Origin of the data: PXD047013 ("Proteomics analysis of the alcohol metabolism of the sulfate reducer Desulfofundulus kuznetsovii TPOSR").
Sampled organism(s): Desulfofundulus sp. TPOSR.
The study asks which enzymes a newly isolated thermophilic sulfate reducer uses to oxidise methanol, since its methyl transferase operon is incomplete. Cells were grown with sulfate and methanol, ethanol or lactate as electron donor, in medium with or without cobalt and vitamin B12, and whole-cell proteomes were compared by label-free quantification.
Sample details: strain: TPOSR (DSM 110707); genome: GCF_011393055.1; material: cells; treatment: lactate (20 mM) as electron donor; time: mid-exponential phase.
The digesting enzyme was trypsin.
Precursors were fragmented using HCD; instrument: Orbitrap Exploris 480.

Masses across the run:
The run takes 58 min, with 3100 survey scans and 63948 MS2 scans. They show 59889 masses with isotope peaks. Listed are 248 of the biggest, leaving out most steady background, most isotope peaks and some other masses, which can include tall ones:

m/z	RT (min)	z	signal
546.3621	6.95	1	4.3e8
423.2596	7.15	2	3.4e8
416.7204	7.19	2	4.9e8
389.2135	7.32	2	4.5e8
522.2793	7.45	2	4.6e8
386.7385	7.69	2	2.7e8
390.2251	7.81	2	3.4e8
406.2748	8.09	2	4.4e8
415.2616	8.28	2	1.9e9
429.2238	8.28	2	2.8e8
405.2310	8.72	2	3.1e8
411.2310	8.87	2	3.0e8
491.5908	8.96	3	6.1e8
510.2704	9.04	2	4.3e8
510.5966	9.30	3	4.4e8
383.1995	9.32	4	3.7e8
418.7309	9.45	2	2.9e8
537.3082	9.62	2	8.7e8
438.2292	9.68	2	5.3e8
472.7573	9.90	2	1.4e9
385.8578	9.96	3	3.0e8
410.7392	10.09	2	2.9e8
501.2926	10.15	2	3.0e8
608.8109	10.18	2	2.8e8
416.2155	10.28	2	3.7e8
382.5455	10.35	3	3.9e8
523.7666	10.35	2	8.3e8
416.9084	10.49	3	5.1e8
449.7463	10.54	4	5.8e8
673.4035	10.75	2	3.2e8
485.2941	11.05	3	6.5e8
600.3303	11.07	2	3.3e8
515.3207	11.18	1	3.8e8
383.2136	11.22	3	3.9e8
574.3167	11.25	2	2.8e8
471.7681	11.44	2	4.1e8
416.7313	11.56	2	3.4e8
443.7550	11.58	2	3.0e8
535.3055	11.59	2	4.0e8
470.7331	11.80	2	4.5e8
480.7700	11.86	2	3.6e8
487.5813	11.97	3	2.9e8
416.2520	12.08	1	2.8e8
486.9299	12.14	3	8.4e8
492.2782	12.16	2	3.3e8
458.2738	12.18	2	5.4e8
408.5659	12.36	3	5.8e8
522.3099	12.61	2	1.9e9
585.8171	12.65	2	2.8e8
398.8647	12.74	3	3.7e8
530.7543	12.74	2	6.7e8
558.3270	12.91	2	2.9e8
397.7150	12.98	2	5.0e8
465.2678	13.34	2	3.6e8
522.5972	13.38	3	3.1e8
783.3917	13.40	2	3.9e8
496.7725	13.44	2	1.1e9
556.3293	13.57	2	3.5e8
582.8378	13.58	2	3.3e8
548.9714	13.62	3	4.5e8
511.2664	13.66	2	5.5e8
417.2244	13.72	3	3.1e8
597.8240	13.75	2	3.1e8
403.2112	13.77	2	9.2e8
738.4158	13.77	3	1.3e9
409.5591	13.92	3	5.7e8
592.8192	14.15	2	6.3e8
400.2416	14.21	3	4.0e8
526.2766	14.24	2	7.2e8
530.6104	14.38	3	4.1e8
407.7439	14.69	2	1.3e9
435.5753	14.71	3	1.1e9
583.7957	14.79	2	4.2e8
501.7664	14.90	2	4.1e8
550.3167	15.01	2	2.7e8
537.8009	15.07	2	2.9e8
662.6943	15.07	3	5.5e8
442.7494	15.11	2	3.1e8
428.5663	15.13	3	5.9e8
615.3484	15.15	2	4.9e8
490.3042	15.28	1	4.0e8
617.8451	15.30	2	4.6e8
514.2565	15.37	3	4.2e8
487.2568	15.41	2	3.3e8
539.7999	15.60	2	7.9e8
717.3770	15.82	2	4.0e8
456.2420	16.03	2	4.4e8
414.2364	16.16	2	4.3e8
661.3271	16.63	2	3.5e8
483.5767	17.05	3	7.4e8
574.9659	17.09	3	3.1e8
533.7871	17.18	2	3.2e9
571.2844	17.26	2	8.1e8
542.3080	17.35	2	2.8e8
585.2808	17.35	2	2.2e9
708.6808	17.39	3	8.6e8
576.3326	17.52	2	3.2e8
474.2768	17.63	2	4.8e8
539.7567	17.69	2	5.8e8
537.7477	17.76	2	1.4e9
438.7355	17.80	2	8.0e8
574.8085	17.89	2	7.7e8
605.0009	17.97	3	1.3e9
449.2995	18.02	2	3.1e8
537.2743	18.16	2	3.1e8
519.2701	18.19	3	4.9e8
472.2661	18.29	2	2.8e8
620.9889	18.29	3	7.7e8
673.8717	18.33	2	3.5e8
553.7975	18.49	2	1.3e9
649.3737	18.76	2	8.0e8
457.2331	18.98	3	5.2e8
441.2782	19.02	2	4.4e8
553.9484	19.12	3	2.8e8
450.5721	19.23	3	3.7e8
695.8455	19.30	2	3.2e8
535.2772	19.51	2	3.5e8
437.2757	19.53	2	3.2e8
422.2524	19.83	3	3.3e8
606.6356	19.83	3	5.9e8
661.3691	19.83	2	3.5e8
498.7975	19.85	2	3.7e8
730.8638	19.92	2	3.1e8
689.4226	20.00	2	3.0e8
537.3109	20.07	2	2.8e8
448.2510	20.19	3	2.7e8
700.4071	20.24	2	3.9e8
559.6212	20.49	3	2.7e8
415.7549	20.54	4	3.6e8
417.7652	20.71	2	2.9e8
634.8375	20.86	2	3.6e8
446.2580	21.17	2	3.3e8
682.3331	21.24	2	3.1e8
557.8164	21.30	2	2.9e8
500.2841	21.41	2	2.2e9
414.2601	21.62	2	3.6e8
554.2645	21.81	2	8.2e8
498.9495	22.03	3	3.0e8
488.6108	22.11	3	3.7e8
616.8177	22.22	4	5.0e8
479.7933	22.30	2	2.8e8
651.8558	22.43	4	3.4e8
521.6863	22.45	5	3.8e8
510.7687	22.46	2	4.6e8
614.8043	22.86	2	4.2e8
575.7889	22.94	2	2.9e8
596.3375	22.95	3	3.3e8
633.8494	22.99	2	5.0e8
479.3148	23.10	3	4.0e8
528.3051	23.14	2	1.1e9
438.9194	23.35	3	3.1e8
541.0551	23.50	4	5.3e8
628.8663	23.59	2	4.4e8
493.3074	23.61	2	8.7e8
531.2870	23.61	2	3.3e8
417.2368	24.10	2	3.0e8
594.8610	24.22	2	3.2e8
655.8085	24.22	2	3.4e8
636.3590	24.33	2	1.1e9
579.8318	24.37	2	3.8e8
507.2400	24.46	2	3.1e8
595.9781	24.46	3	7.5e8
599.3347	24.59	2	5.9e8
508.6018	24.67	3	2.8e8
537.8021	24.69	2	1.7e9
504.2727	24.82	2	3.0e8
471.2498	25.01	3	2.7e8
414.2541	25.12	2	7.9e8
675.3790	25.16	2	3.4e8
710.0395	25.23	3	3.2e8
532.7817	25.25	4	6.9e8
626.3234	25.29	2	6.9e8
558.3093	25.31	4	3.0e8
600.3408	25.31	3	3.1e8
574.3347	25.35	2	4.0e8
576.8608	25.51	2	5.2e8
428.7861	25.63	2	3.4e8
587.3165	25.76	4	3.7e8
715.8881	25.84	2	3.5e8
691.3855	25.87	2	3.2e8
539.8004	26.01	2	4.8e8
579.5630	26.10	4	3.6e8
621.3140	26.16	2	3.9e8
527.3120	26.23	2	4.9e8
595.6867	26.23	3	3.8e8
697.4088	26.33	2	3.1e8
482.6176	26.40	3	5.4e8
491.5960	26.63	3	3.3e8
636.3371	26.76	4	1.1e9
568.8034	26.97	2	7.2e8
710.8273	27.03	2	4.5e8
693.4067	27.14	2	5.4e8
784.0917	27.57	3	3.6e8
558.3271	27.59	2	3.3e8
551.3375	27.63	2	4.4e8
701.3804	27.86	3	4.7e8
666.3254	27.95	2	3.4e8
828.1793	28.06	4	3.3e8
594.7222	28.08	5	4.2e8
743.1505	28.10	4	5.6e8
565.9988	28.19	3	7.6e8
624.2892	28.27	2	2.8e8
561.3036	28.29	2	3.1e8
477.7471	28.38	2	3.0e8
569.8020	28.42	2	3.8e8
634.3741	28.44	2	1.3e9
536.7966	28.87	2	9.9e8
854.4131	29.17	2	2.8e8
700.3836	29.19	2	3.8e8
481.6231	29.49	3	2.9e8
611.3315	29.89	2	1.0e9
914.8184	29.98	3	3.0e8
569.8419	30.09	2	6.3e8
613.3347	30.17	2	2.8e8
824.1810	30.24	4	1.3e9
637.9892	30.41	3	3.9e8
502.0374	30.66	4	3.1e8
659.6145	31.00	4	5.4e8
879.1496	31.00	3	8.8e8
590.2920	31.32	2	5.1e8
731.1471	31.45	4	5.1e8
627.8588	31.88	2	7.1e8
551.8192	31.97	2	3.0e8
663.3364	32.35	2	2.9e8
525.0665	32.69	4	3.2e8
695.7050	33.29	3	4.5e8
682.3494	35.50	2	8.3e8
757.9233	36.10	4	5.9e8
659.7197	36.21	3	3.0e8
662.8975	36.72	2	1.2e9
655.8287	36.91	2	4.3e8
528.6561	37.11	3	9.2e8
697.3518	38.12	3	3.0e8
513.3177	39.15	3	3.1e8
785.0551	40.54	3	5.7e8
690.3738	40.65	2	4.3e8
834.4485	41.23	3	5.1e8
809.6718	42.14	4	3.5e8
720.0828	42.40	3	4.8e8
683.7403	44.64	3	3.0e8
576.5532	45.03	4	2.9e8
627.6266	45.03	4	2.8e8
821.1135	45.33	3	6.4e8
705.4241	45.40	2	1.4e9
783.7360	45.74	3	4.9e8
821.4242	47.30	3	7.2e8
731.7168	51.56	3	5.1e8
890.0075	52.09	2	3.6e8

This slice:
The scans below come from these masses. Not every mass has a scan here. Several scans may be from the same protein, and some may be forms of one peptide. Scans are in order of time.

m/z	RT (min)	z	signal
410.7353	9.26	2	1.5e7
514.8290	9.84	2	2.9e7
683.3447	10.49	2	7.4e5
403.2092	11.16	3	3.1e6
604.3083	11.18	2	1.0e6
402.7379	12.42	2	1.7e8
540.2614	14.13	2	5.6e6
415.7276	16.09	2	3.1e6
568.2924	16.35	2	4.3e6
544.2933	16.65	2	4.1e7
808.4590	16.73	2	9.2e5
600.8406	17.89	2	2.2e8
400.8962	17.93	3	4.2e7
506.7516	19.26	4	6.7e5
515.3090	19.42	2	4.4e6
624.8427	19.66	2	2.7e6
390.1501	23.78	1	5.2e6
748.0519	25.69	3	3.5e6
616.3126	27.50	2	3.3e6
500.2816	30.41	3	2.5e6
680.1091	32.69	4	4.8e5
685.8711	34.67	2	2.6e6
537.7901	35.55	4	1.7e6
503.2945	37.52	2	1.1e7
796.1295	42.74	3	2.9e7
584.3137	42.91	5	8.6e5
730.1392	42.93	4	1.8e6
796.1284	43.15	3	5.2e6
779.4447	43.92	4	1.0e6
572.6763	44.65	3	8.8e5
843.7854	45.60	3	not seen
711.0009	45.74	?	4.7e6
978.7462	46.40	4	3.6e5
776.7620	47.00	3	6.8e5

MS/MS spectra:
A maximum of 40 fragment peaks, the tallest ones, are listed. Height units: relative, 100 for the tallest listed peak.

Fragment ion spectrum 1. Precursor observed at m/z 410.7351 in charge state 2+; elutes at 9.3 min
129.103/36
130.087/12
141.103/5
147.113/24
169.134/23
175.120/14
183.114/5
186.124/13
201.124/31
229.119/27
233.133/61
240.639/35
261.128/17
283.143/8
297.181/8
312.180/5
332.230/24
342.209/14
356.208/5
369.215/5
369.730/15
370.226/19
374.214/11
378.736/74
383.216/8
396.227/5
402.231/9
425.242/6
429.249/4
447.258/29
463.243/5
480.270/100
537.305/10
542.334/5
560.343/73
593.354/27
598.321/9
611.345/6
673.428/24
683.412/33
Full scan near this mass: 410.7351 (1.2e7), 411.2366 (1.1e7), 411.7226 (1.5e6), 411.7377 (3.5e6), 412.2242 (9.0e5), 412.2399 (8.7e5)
Match: M(ox)LLDGKK, probability 99%
Explained peaks:
ion	m/z
parent-CH4SO++	378.736
y5+	560.343
a2+	233.133
y1-H2O+	129.103
y4+	447.258
y3+	332.230
y6+	673.428
y1+	147.113
b2+	261.128
y1-NH3+	130.087
b3+	374.214
b4-CH4SO+	425.242
y5-H2O+	542.334
y4-H2O+	429.249

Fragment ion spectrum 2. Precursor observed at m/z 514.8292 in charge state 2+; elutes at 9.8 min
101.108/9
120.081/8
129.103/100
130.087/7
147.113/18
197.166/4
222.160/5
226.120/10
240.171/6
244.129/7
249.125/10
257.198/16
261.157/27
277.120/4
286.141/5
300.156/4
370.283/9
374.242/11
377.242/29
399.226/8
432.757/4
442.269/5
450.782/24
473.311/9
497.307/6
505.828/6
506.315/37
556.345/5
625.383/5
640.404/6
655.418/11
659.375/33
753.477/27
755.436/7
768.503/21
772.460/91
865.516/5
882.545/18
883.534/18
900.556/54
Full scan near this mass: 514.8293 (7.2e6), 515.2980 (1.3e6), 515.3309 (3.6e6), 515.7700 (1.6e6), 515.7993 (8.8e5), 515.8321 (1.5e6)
Match: KKLGEVLNK, probability 99%
Explained peaks:
ion	m/z
y1-H2O+	129.103
y7+	772.460
y8+	900.556
parent-NH3++	506.315
y6+	659.375
y2+	261.157
y8++	450.782
b7+	768.503
b8+	882.545
y8-NH3+	883.534
y1+	147.113
b2+	257.198
y3+	374.242
b6+	655.418
b3+	370.283
a1+	101.108
y4+	473.311
int. LGEV	399.226
y1-NH3+	130.087
y2-NH3+	244.129
y7-NH3+	755.436
b2-NH3+	240.171
parent-H2O++	505.828
b5+	556.345
y8-NH3++	442.269
b8-NH3+	865.516
int. GEV	286.141
int. LGE	300.156

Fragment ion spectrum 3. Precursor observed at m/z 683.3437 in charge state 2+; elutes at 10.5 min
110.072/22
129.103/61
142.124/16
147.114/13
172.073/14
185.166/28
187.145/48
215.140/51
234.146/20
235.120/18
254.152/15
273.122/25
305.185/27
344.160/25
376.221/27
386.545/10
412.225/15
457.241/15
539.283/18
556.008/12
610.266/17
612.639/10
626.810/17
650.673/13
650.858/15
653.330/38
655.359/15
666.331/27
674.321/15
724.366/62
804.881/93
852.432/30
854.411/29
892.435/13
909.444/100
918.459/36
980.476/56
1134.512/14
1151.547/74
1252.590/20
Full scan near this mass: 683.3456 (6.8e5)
Match: ITGNAGQANYAASK, probability 70% or LTGNAGQANYAASK, probability 30%
These differ only by I and L, which have the same mass.
Explained peaks (best match):
ion	m/z
y9+	909.444
y12+	1151.547
y7+	724.366
y1-H2O+	129.103
y10+	980.476
b2+	215.140
a2+	187.145
y6+	653.330
y8+	852.432
y3+	305.185
y4+	376.221
int. TGN	273.122
int. TGNA	344.160
y13+	1252.590
y2+	234.146
y5+	539.283
y13++	626.810
b3-H2O+	254.152
b5+	457.241
int. GN	172.073
y12-NH3+	1134.512
y9-NH3+	892.435
y1+	147.114

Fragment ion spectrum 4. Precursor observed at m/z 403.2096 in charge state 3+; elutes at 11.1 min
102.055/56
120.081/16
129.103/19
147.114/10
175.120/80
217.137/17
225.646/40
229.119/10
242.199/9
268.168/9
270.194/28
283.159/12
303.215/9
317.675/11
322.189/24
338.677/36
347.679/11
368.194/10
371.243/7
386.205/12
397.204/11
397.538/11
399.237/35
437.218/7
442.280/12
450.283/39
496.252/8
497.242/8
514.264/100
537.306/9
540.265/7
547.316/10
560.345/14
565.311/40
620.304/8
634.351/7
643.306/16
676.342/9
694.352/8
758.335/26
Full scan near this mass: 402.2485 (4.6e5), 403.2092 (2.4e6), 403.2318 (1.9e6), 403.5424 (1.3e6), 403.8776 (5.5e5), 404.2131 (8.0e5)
Match: unassigned

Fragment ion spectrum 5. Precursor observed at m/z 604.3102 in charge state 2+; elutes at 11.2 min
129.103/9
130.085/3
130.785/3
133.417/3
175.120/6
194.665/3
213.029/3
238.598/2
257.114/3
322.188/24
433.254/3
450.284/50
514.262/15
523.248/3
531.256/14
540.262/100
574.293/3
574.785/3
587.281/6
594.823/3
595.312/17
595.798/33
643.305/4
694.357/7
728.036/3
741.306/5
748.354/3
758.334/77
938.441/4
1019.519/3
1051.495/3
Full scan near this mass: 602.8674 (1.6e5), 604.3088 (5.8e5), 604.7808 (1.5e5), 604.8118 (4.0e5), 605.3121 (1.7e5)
Match: unassigned

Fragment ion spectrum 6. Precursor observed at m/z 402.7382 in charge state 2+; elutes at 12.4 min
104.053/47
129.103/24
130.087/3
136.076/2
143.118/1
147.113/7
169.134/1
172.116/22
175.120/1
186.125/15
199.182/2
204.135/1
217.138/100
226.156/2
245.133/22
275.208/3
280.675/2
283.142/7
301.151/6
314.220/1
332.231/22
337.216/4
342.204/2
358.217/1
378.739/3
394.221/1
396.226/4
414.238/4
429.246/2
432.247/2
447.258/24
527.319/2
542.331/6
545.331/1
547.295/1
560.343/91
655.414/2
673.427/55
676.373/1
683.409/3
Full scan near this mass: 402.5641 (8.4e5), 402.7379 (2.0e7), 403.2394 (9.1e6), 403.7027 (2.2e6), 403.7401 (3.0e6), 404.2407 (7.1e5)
Compared with scan 1, this peptide measures about 15.99 Da lighter. The peaks in common include scan 1's y1+, y3+, y4+, y5+ and y6+. Moved by the same mass: that scan's b2+ to 245.133, b3+ to 358.217.
Match: MLLDGKK, probability 99%
Explained peaks:
ion	m/z
a2+	217.138
y5+	560.343
y6+	673.427
imm M	104.053
y1-H2O+	129.103
y4+	447.258
y3+	332.231
b2+	245.133
int. GK	186.125
y1+	147.113
int. DGK	301.151
y5-H2O+	542.331
int. LDGK	414.238
y6++	337.216
y1-NH3+	130.087
y2+	275.208
y6-H2O+	655.414
y5++	280.675
y4-H2O+	429.246
int. LLD	342.204
parent-NH3++	394.221
b3+	358.217
y3-H2O+	314.220

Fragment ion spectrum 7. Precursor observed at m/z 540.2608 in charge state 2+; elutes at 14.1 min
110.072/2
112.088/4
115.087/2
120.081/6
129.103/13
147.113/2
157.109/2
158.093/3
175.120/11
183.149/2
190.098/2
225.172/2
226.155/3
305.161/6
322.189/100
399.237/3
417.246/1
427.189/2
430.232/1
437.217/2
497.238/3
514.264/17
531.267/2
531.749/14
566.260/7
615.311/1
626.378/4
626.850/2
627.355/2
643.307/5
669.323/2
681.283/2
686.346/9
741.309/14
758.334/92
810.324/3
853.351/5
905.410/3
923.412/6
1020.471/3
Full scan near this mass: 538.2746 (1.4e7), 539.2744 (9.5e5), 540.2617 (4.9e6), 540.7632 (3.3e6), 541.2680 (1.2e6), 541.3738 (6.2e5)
Match: no reliable match

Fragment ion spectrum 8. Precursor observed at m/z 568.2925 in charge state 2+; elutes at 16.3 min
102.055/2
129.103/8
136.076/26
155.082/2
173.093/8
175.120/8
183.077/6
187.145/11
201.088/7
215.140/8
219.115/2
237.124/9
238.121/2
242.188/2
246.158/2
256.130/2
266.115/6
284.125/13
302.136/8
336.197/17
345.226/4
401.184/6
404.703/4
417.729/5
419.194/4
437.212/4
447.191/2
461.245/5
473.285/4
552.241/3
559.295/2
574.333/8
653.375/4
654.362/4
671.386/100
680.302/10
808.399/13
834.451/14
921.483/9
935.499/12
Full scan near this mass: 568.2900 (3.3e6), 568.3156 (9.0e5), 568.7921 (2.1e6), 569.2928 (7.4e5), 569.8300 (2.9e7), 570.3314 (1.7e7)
Match: EATYPTQGLR, probability 99%
Explained peaks:
ion	m/z
y6+	671.386
imm Y	136.076
y6++	336.197
y7+	834.451
b3-H2O+	284.125
y8+	935.499
y1+	175.120
b3+	302.136
y5+	574.333
a2+	173.093
b2+	201.088
b2-H2O+	183.077
y7++	417.729
y6-NH3+	654.362
y3+	345.226
y6-H2O+	653.375
y4+	473.285
b4-H2O+	447.191
a1+	102.055
Likely interfering peptide: TLIKQDFDR [z=2] - b2+ 215.140, y4+ 552.241, y5+ 680.302, y6+ 808.399, y7+ 921.483

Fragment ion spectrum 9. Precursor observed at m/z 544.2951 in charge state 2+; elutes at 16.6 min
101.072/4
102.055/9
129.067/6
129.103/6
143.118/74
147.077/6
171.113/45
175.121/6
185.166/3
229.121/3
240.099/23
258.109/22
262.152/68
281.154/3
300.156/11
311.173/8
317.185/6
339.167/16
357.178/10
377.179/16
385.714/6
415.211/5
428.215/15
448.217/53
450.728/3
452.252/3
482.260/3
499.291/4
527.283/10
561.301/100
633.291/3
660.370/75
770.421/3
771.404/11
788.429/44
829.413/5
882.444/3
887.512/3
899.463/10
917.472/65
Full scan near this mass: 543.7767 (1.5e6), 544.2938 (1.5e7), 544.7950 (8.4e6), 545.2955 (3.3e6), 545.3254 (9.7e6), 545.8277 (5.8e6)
Match: no reliable match

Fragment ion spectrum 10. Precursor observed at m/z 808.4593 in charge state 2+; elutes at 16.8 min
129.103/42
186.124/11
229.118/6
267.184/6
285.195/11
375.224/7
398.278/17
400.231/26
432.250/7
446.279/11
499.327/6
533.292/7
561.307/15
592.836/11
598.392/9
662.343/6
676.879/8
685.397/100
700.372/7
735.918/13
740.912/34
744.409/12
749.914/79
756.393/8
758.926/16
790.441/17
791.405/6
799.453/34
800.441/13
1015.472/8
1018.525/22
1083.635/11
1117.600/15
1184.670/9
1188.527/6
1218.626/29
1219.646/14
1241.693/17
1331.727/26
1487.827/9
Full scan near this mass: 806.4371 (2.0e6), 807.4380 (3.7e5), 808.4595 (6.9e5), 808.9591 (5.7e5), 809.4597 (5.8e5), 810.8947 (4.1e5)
Match: KGVLTVAREETGKEV, probability 99%
Explained peaks:
ion	m/z
b13++	685.397
b14++	749.914
parent-H2O++	799.453
b14-H2O++	740.912
y11+	1218.626
y12+	1331.727
y9+	1018.525
b12+	1241.693
b4+	398.278
y10+	1117.600
y14++	744.409
b3+	285.195
b2+	186.124
b11++	592.836
b10+	1083.635
y14+	1487.827
b6+	598.392
b11+	1184.670
b13-NH3++	676.879
y5+	533.292
y3+	375.224
y4+	432.250
b3-H2O+	267.184
y6+	662.343
b5+	499.327
y2-H2O+	229.118

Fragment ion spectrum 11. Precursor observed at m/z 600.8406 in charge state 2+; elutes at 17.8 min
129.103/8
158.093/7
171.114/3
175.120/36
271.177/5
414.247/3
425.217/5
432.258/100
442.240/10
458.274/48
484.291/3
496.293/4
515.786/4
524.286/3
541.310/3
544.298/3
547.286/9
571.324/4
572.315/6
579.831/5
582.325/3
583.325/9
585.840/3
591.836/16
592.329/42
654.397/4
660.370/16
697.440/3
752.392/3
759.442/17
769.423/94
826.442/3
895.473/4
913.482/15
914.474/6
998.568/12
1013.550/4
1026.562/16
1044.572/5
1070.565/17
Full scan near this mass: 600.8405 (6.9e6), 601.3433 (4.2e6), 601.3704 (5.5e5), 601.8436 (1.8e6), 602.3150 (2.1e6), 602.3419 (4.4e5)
Match: IGDRVIDGSLR, probability 99%
Explained peaks:
ion	m/z
y4+	432.258
b7+	769.423
y8++	458.274
parent-NH3++	592.329
y1+	175.120
y10-NH3+	1070.565
y7+	759.442
parent-H2O++	591.836
y6+	660.370
b10+	1026.562
b9+	913.482
a10+	998.568
b4+	442.240
y5+	547.286
y1-NH3+	158.093
y2-NH3+	271.177
b4-NH3+	425.217
b9-H2O+	895.473
b6+	654.397
y9-NH3+	1013.550
y9++	515.786
b5-NH3+	524.286
y4-H2O+	414.247
b2+	171.114
int. DRVI	484.291
b8+	826.442
b7-NH3+	752.392
y10++	544.298
b5+	541.310

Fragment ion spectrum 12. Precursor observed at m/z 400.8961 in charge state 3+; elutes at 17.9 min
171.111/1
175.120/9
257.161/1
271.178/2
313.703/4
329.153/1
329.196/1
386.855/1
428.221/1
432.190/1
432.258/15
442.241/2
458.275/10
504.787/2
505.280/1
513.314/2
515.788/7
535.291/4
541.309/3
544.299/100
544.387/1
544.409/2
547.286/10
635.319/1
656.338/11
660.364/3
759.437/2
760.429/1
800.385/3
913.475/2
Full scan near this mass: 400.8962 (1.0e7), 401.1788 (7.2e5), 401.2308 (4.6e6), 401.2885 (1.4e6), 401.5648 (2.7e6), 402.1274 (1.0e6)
The same neutral mass as scan 11, in a different charge state and at about the same time. The peaks in common include scan 11's y1+, y4+, y5+, y6+, y7+, y8++, y9++ and y10++.
Match: IGDRVIDGSLR, probability 99%
Explained peaks:
ion	m/z
y10++	544.299
y4+	432.258
y8++	458.275
y5+	547.286
y1+	175.120
y9++	515.788
y10-H2O++	535.291
y6+	660.364
b5+	541.309
a5+	513.314
b9+	913.475
y7+	759.437
b4+	442.241
y2-NH3+	271.178
b2+	171.111

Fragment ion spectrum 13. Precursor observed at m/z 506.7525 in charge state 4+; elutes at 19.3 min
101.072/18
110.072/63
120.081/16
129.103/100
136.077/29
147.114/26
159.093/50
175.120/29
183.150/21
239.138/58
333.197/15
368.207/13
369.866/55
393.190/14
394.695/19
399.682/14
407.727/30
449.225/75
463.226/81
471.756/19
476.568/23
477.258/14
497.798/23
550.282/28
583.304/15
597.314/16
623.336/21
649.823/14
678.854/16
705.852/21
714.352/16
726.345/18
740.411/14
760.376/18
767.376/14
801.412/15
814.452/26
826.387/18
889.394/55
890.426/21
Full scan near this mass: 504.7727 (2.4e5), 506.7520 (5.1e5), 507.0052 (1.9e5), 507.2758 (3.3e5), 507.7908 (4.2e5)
Match: RNPHPEGHPLYEYTWK, probability 99%
Explained peaks:
ion	m/z
y1-H2O+	129.103
b8++	463.226
imm H	110.072
y6+	889.394
imm W	159.093
imm Y	136.077
y8++	550.282
y1+	147.114
b12+++	476.568
b7++	394.695
y5+	726.345
y12++	760.376
y4+	597.314
b12++	714.352
y2+	333.197
b11++	649.823
b3+	368.207

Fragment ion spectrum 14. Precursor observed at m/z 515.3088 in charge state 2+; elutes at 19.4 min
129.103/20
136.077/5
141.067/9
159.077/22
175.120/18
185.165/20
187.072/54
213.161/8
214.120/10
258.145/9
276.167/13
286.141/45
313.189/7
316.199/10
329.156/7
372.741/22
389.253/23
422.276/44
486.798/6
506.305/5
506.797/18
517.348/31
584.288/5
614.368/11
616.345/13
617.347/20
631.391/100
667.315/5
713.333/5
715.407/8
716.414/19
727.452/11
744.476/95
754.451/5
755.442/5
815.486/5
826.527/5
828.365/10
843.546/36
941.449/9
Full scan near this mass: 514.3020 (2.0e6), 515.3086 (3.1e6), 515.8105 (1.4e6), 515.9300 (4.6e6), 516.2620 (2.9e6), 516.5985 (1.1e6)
Match: GEVLNKITR, probability 99%
Explained peaks:
ion	m/z
y5+	631.391
y6+	744.476
b2+	187.072
b3+	286.141
y7++	422.276
y7+	843.546
y4+	517.348
y3+	389.253
a2+	159.077
y6++	372.741
int. VL-CO	185.165
parent-NH3++	506.797
y1+	175.120
y2+	276.167
y6-NH3+	727.452
y5-NH3+	614.368
y5++	316.199
a3+	258.145
int. VL	213.161
y8++	486.798
b7+	754.451
parent-H2O++	506.305

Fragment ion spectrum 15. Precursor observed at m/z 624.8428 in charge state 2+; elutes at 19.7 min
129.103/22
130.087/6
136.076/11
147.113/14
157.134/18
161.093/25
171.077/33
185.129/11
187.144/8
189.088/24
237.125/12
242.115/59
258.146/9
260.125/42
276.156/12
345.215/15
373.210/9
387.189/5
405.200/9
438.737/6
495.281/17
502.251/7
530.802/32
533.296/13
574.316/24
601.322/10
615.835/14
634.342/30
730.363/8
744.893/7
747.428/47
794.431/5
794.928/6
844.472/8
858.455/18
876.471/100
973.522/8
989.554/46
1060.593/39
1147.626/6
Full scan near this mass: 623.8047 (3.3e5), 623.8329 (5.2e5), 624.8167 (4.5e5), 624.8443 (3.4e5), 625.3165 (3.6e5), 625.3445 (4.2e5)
Match: TSAIELTKEEK, probability 99%
Explained peaks:
ion	m/z
y7+	876.471
b3-H2O+	242.115
y6+	747.428
y8+	989.554
b3+	260.125
y9+	1060.593
b2-H2O+	171.077
y9++	530.802
y5+	634.342
a2+	161.093
y10++	574.316
b2+	189.088
y1-H2O+	129.103
int. AI-CO	157.134
y7-H2O+	858.455
y8++	495.281
a4+	345.215
parent-H2O++	615.835
y1+	147.113
y4+	533.296
y2+	276.156
int. AI	185.129
b4+	373.210
y2-H2O+	258.146
y3+	405.200
b9+	973.522
b5+	502.251
y7++	438.737
y10+	1147.626
y1-NH3+	130.087
y3-H2O+	387.189

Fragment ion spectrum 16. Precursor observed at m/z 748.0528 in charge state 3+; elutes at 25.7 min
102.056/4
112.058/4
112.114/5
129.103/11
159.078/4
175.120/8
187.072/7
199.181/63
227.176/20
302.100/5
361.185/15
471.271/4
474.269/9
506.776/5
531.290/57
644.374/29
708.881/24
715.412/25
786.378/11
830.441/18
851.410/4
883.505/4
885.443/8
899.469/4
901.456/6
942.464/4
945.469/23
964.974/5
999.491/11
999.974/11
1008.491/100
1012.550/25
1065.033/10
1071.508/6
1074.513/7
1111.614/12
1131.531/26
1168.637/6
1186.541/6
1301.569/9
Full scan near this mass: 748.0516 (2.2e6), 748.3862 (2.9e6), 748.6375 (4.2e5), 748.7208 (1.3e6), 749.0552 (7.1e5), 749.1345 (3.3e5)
Match: LISQVRGEEVGEDDALGIGER, probability 99%
Explained peaks:
ion	m/z
y19++	1008.491
a2+	199.181
y5+	531.290
y6+	644.374
y11+	1131.531
y7+	715.412
b9+	1012.550
y9+	945.469
b2+	227.176
y8+	830.441
y3+	361.185
b10+	1111.614
y19-H2O++	999.491
y19-NH3++	999.974
y20++	1065.033
y4+	474.269
y1+	175.120
y10+	1074.513
int. GE	187.072
b11+	1168.637
b9++	506.776
y18++	964.974
int. GED	302.100
y16++	851.410
b8+	883.505
int. SQVR	471.271
int. GE-CO	159.078
imm E	102.056

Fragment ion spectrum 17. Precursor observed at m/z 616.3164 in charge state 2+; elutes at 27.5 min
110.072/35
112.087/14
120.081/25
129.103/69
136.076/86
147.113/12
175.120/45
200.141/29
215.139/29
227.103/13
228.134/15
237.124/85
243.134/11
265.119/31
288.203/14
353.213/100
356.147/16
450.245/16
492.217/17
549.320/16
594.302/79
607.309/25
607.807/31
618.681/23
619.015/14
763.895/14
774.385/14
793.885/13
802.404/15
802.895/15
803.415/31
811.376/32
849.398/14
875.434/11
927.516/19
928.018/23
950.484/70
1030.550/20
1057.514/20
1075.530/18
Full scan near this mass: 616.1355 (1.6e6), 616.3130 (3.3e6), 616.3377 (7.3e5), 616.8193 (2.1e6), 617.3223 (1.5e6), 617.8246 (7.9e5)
Match: TYFDRVFAGR, probability 99%
Explained peaks:
ion	m/z
y6++	353.213
imm Y	136.076
a2+	237.124
y8-NH3+	950.484
y1+	175.120
y7-NH3+	803.415
b2+	265.119
parent-NH3++	607.807
parent-H2O++	607.309
imm F	120.081
b9+	1057.514
y4+	450.245
y5+	549.320
imm R-NH3	112.087

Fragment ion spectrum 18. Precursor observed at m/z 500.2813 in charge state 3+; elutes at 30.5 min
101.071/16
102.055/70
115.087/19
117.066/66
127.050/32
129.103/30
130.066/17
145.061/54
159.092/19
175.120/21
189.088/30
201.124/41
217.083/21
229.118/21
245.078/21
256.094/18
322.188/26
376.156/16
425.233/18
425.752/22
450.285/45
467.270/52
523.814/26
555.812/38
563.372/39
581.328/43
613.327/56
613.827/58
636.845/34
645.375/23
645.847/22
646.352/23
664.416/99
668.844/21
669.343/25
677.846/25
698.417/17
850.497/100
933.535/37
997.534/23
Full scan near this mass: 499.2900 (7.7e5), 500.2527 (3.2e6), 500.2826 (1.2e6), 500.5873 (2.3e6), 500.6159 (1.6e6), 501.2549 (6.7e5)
Match: AAQVEELLEAAARK, probability 60% or anything else, probability 40%
Explained peaks:
ion	m/z
imm E	102.055
y1-H2O+	129.103
y6+	645.375
a2+	115.087
imm Q	101.071
Likely interfering peptide: GSEDIM(ox)WTIKFR [z=3] - b2+ 145.061, y1+ 175.120, y2+ 322.188, y3+ 450.285, y5+ 664.416, y6+ 850.497, y7+ 997.534

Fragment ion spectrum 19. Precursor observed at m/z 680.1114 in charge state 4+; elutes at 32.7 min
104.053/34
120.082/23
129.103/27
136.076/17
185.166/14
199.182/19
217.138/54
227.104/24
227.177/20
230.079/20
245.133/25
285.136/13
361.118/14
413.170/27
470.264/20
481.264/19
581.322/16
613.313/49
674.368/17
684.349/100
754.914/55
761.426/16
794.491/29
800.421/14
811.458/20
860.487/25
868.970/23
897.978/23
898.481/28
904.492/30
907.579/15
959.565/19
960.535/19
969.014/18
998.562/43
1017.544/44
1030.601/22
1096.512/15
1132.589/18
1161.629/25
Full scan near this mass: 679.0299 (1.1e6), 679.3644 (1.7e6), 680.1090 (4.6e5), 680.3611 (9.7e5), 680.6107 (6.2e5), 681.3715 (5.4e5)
Match: HFITNAPEADIFTVMAVTDKSKGPK, probability 99%
Explained peaks:
ion	m/z
b6+	684.349
y14++	754.914
b5+	613.313
y19++	1017.544
imm M	104.053
y17++	904.492
y1-H2O+	129.103
int. PEAD	413.170
y8+	860.487
y11+	1161.629
int. PE	227.104
imm F	120.082
y16++	868.970
y10+	1030.601
y15++	811.458
y9+	959.565
b4-H2O+	481.264
y18++	969.014
y11++	581.322
b10+	1096.512
b2+	285.136

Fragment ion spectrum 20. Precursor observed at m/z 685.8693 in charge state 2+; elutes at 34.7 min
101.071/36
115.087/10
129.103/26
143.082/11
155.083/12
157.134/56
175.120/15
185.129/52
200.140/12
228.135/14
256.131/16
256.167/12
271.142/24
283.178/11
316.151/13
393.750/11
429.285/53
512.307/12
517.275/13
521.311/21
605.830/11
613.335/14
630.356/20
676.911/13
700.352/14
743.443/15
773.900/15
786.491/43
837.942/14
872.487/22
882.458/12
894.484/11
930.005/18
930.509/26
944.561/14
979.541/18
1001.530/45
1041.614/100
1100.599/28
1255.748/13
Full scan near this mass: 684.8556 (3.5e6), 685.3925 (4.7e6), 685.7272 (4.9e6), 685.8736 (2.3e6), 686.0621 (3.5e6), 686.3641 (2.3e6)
Match: AAQVEELLEAAAR, probability 99%
Explained peaks:
ion	m/z
y9+	1001.530
imm Q	101.071
y10+	1100.599
b3+	271.142
y8+	872.487
y6+	630.356
y1+	175.120
y7+	743.443
y6-NH3+	613.335
y5+	517.275
b2+	143.082
y11-H2O++	605.830
a2+	115.087

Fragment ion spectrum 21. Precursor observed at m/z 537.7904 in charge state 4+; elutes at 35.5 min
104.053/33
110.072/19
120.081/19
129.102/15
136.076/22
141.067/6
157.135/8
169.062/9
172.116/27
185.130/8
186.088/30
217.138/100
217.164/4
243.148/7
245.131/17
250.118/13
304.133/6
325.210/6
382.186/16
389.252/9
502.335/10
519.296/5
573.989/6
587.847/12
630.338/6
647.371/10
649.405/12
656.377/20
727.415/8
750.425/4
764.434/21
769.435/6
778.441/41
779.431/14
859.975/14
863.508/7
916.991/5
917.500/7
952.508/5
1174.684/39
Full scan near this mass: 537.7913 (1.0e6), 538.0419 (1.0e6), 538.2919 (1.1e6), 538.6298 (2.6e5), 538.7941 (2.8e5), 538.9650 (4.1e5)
Match: MIANYPFHPTLVDFLNKK, probability 99%
Explained peaks:
ion	m/z
y5+++	217.138
y13++	778.441
y10+	1174.684
imm M	104.053
int. AN	186.088
imm Y	136.076
y6+	764.434
y11++	656.377
imm F	120.081
imm H	110.072
b2+	245.131
int. PFH	382.186
y1-H2O+	129.102
y14++	859.975
y5+	649.405
y10++	587.847
y4+	502.335
y11-H2O++	647.371
y3+	389.252
int. IA-CO	157.135
int. IA	185.130
y7+	863.508
int. NK	243.148
y15++ isotope	917.500
y13-H2O++	769.435
y5++	325.210
y16++	952.508
y15++	916.991
y13+++	519.296

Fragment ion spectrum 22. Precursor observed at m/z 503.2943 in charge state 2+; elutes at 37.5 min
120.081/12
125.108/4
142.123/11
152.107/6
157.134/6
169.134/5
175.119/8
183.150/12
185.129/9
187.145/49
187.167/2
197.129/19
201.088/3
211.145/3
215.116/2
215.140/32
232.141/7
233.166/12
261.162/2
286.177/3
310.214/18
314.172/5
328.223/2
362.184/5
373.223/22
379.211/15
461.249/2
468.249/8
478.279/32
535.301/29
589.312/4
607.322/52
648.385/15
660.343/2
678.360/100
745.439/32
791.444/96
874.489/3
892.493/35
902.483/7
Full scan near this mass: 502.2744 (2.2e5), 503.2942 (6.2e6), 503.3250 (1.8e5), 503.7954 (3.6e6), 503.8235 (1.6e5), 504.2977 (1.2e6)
Match: LTLAEVFGR, probability 99%
Explained peaks:
ion	m/z
y6+	678.360
y7+	791.444
y5+	607.322
a2+	187.145
y8+	892.493
y4+	478.279
b2+	215.140
b2-H2O+	197.129
b3-H2O+	310.214
y3+	379.211
imm F	120.081
int. LA	185.129
y1+	175.119
y2+	232.141
int. LA-CO	157.134
y3-NH3+	362.184
int. LAE	314.172
y5-H2O+	589.312
int. TLA	286.177
int. AE	201.088
y8-H2O+	874.489
y4-NH3+	461.249
y6-H2O+	660.343
y2-NH3+	215.116
b3+	328.223

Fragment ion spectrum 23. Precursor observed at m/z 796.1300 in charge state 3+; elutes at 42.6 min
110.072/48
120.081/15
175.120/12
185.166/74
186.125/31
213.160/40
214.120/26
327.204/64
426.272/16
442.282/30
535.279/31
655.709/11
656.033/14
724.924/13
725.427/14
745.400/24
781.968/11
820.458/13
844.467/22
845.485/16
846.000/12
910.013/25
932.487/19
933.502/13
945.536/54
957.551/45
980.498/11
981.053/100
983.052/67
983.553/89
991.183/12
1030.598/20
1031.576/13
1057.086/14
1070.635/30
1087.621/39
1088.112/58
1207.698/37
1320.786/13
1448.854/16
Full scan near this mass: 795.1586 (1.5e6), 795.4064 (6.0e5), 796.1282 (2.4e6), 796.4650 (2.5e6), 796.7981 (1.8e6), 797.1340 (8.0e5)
Match: LVNVAAEQLGALHILVNNAGITR, probability 99%
Explained peaks:
ion	m/z
y19++	981.053
a2+	185.166
b3+	327.204
y18++	945.536
imm H	110.072
y9+	957.551
b2+	213.160
y11+	1207.698
y3-H2O++	186.125
y10+	1070.635
int. VN	214.120
y17++	910.013
y7+	745.400
y8+	844.467
y20++	1030.598
b4+	426.272
y14++ isotope	725.427
y14++	724.924
y12+	1320.786
y1+	175.120

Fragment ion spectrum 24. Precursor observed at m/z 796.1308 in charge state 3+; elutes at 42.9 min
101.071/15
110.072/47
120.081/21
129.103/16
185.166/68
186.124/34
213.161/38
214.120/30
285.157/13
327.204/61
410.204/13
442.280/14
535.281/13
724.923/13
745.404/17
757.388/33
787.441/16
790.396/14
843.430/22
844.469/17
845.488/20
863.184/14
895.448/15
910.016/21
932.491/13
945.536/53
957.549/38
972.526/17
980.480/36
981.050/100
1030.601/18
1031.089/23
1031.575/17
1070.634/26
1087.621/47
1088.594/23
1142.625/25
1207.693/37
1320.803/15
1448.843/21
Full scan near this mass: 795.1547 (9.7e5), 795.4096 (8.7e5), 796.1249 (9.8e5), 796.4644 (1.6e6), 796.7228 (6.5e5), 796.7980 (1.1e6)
The same precursor as scan 23 and at about the same time. Recurring here: that scan's y9+, y10+, y11+, y14++, y17++, y18++, y19++ and y20++.
Match: LVNVAAEQLGALHILVNNAGITR, probability 99%
Explained peaks:
ion	m/z
y19++	981.050
a2+	185.166
b3+	327.204
y18++	945.536
imm H	110.072
y21++	1087.621
b2+	213.161
y9+	957.549
y11+	1207.693
y3-H2O++	186.124
int. VN	214.120
y10+	1070.634
y17++	910.016
y14+	1448.843
y16++	845.488
y20++	1030.601
y8+	844.469
y19-NH3++	972.526
y7+	745.404
imm Q	101.071
y14++	724.923
int. NVA	285.157

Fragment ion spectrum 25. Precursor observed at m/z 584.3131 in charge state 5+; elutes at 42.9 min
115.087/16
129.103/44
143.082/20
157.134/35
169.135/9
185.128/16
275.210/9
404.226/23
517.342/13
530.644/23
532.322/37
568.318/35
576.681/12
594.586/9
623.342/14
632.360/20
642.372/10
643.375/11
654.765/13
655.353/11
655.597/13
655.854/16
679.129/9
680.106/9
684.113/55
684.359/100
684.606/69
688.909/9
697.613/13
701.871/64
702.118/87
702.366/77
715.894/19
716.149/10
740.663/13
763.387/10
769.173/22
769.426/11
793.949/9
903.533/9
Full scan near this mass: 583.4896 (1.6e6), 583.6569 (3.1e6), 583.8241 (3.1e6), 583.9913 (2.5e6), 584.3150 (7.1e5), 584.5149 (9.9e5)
Match: LADEDWDRVLDVNLKGAFNTIKAASR, probability 90%
Explained peaks:
ion	m/z
y5+	532.322
a2+	157.134
y11++	568.318
y15+++	530.644
y4+	404.226
y12++	632.360
b2+	185.128
y13++	688.909

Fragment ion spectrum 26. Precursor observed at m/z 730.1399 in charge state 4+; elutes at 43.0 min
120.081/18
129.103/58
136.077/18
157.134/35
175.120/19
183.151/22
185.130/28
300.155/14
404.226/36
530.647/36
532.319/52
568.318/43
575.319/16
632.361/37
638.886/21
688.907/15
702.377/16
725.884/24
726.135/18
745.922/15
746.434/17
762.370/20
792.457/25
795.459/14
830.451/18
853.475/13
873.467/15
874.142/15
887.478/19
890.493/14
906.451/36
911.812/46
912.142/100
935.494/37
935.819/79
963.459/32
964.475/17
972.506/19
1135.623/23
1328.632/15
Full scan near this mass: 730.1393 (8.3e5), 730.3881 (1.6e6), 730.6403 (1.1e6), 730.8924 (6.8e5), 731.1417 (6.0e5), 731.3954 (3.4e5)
Same neutral mass as scan 25, at another charge and at about the same time. Shared peaks include that scan's b2+, y4+, y5+, y11++, y12++, y13++ and y15+++.
Match: LADEDWDRVLDVNLKGAFNTIKAASR, probability 90%
Explained peaks:
ion	m/z
y24+++ isotope	912.142
y5+	532.319
y24+++	911.812
y11++	568.318
y12++	632.361
y25+++	935.494
y15+++	530.647
y4+	404.226
a2+	157.134
b2+	185.130
parent-NH3++++	725.884
y11+	1135.623
b13-H2O++	762.370
y1+	175.120
parent-NH3++++ isotope	726.135
y22+++	830.451
imm F	120.081
y13++	688.907
b11+	1328.632
y23+++	873.467
y14++	745.922
b3+	300.155
y15++	795.459

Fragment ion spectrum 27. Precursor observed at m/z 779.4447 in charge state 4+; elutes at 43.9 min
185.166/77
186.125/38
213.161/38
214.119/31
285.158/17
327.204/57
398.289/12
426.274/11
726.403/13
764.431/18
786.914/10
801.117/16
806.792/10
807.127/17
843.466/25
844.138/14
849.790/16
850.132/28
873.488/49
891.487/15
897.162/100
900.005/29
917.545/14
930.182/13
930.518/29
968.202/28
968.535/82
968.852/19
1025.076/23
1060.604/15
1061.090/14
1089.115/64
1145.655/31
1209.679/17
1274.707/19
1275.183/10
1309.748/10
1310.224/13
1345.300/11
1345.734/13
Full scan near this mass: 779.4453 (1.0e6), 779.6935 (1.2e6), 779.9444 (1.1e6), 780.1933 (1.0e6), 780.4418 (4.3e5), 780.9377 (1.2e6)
Compared with scan 24, the neutral mass is about 728.38 Da heavier. Recurring here: that scan's b2+ and b3+. Shifted by that mass, divided by the ion's charge: that scan's y14++ to 1089.115 (y20++ here), y16++ to 1209.679 (y22++ here).
Match: LVNVAAEQLGALHILVNNAGITRDNLVMR, probability 90%
Explained peaks:
ion	m/z
y25+++	897.162
y17++	968.535
a2+	185.166
y20++	1089.115
b3+	327.204
y24+++	873.488
b2+	213.161
int. VN-CO	186.125
int. VN	214.119
y21++	1145.655
y26+++ isotope	930.518
y16++	900.005
y23+++ isotope	850.132
y27+++	968.202
y15++	843.466
y18++	1025.076
y22+++ isotope	807.127
y22++	1209.679
int. NVA	285.158
y23+++	849.790
y16-NH3++	891.487
y19++	1060.604
y26+++	930.182
y20+++	726.403
b4+	426.274
y14++	786.914
y22+++	806.792

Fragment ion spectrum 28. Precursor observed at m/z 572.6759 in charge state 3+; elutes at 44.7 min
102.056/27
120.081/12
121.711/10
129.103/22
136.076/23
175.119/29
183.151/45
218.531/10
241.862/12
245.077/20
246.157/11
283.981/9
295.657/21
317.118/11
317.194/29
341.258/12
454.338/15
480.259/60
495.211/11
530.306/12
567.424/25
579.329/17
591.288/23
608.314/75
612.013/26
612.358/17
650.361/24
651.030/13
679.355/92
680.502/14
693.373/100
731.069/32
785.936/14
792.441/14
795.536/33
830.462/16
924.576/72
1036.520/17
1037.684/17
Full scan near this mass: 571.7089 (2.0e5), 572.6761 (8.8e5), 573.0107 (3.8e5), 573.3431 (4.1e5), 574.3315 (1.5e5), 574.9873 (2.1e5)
Match: KVLILLDELAQYAAR, probability 99%
Explained peaks:
ion	m/z
y6+	679.355
y5+	608.314
b8+	924.576
y4+	480.259
b7+	795.536
y3+	317.194
y1+	175.119
imm E	102.056
b5+	567.424
imm Y	136.076
y5-NH3+	591.288
int. DE	245.077
y9+	1036.520
b4+	454.338
y7+	792.441
y14-NH3++	785.936
b6+	680.502
b3+	341.258
y2+	246.157

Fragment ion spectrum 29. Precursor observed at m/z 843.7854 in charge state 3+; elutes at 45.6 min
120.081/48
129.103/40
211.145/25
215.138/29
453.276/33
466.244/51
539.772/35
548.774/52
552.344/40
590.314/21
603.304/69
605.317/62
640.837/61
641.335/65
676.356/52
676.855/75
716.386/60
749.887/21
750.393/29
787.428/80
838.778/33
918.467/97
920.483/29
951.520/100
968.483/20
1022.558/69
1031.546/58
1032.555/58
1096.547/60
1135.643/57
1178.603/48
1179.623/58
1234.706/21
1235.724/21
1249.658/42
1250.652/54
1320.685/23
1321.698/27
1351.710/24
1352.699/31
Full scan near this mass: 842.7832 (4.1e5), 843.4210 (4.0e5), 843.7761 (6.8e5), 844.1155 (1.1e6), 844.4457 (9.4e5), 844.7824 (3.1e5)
Match: LEAARPDGASQLAAFLMALHGYAR, probability 90%
Explained peaks:
ion	m/z
y8+	918.467
y7+	787.428
b14++ isotope	676.855
y5+	603.304
b13++ isotope	641.335
b12++	605.317
b13++	640.837
b11+	1096.547
y6+	716.386
b20++	1032.555
y9+	1031.546
y11+ isotope	1250.652
b11++	548.774
b14++	676.356
y4+	466.244
imm F	120.081
y10+	1178.603
y11+	1249.658
b11-H2O++	539.772
b15++ isotope	750.393
a2+	215.138
y12+ isotope	1321.698
b14+	1351.710
y12+	1320.685
b15++	749.887
b10+	968.483

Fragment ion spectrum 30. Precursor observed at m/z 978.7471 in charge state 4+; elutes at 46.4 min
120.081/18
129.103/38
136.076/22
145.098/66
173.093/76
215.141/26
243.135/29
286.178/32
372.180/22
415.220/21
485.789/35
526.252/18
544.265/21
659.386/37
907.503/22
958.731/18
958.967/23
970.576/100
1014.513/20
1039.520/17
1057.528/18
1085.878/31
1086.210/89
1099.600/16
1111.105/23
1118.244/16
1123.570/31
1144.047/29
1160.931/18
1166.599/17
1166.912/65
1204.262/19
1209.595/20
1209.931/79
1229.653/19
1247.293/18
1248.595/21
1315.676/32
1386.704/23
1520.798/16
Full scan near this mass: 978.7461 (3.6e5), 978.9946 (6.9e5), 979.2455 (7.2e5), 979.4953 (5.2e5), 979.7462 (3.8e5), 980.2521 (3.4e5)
Match: TALEEISESAFYLRYEQGKYFASEEPTINSVLAR, probability 90%
Explained peaks:
ion	m/z
y9+	970.576
y28+++ isotope	1086.210
y31+++ isotope	1209.931
b2+	173.093
a2+	145.098
y6+	659.386
y9++	485.789
y12+	1315.676
b3+	286.178
y28+++	1085.878
y29+++	1123.570
int. LE	243.135
int. TI	215.141
y13+	1386.704
int. LEE	372.180
imm Y	136.076
b5+	544.265
b4+	415.220
y31+++	1209.595
b5-H2O+	526.252
y32+++	1247.293
imm F	120.081
y30+++	1166.599
y10+	1099.600

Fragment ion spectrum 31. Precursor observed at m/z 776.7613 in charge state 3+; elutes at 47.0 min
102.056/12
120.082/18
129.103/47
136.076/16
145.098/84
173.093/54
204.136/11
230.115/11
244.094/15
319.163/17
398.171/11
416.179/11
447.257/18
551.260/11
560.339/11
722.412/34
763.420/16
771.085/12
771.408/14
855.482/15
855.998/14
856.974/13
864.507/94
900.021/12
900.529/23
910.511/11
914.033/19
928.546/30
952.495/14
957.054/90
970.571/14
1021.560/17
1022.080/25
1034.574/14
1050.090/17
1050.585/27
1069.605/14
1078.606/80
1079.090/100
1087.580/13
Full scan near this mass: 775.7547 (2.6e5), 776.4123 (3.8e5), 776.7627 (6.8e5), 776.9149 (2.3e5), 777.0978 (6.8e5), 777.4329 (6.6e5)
Match: TAGGEGGAPFIELIRDALIKDGK, probability 99%
Explained peaks:
ion	m/z
y15++	864.507
y18++	957.054
a2+	145.098
y21++	1078.606
b2+	173.093
y1-H2O+	129.103
y17++	928.546
y20++ isotope	1050.585
y16++ isotope	900.529
imm F	120.082
y4+	447.257
y3+	319.163
y19++	1021.560
y20++	1050.090
int. GGE	244.094
y21-H2O++	1069.605
y15-NH3++	855.998
y16++	900.021
imm E	102.056
parent-NH3+++	771.085
b3+	230.115
b5-H2O+	398.171
y2+	204.136
y5+	560.339
b5+	416.179

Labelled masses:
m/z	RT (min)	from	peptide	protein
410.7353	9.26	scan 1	M(ox)LLDGKK	3-oxoacyl-[acyl-carrier-protein] reductase (A0A1M6EL22)
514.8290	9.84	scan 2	KKLGEVLNK	atpH
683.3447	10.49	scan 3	ITGNAGQANYAASK (I or L uncertain)	3-oxoacyl-[acyl-carrier-protein] reductase (A0A1M6EL22)
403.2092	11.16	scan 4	unknown	-
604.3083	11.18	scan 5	unknown	-
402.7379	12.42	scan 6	MLLDGKK	3-oxoacyl-[acyl-carrier-protein] reductase (A0A1M6EL22)
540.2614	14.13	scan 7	unknown	-
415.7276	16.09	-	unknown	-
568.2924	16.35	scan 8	EATYPTQGLR	DUF7744 domain-containing protein (A0A1M6CPV5)
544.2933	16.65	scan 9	unknown	-
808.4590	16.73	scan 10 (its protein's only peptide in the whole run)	KGVLTVAREETGKEV	PASTA domain-containing protein (A0A1M6B343) (rests on one peptide)
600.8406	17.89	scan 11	IGDRVIDGSLR	atpH
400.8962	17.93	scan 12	IGDRVIDGSLR	atpH
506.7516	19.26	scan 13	RNPHPEGHPLYEYTWK	DUF7744 domain-containing protein (A0A1M6CPV5)
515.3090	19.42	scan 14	GEVLNKITR	atpH
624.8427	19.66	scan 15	TSAIELTKEEK	atpH
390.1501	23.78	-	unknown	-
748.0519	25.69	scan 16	LISQVRGEEVGEDDALGIGER	DUF7744 domain-containing protein (A0A1M6CPV5)
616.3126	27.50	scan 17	TYFDRVFAGR	DUF7744 domain-containing protein (A0A1M6CPV5)
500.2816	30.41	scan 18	AAQVEELLEAAARK (uncertain)	DUF7744 domain-containing protein (A0A1M6CPV5), if the peptide is right
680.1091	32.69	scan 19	HFITNAPEADIFTVMAVTDKSKGPK	Acyl-CoA dehydrogenase (A0A1M6IN01)
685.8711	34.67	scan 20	AAQVEELLEAAAR	DUF7744 domain-containing protein (A0A1M6CPV5)
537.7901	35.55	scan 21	MIANYPFHPTLVDFLNKK	DUF7744 domain-containing protein (A0A1M6CPV5)
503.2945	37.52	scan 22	LTLAEVFGR	DUF7744 domain-containing protein (A0A1M6CPV5)
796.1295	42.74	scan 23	LVNVAAEQLGALHILVNNAGITR	3-oxoacyl-[acyl-carrier-protein] reductase (A0A1M6EL22)
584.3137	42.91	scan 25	LADEDWDRVLDVNLKGAFNTIKAASR	3-oxoacyl-[acyl-carrier-protein] reductase (A0A1M6EL22)
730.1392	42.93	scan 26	LADEDWDRVLDVNLKGAFNTIKAASR	3-oxoacyl-[acyl-carrier-protein] reductase (A0A1M6EL22)
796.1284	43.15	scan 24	LVNVAAEQLGALHILVNNAGITR	3-oxoacyl-[acyl-carrier-protein] reductase (A0A1M6EL22)
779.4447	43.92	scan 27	LVNVAAEQLGALHILVNNAGITRDNLVMR	3-oxoacyl-[acyl-carrier-protein] reductase (A0A1M6EL22)
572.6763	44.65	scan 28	KVLILLDELAQYAAR	DUF7744 domain-containing protein (A0A1M6CPV5)
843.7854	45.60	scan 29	LEAARPDGASQLAAFLMALHGYAR	DUF7744 domain-containing protein (A0A1M6CPV5)
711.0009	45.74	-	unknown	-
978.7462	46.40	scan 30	TALEEISESAFYLRYEQGKYFASEEPTINSVLAR	DUF7744 domain-containing protein (A0A1M6CPV5)
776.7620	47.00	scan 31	TAGGEGGAPFIELIRDALIKDGK	DUF7744 domain-containing protein (A0A1M6CPV5)

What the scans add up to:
- Scans 1, 3, 6, 23, 24, 25, 26 and 27: 5 peptides of 3-oxoacyl-[acyl-carrier-protein] reductase (SAMN02745219_01234, A0A1M6EL22, Desulfofundulus thermosubterraneus). These scans cover residues 1-7, 73-127 and 146-159 of its 247 residues.
- Scans 2, 11, 12, 14 and 15: 4 peptides of ATP synthase subunit delta (atpH, A0A1M6HNW3, Desulfofundulus thermosubterraneus). These scans cover residues 113-135 and 156-166 of its 180 residues.
- Scans 8, 13, 16, 17, 20, 21, 22, 28, 29, 30 and 31: 11 peptides of DUF7744 domain-containing protein (SAMN02745219_00714, A0A1M6CPV5, Desulfofundulus thermosubterraneus). These scans cover residues 55-73, 185-233, 261-281, 353-370, 458-473, 515-548, 555-567 and 731-753 of its 1073 residues. Scan 18 may belong here too.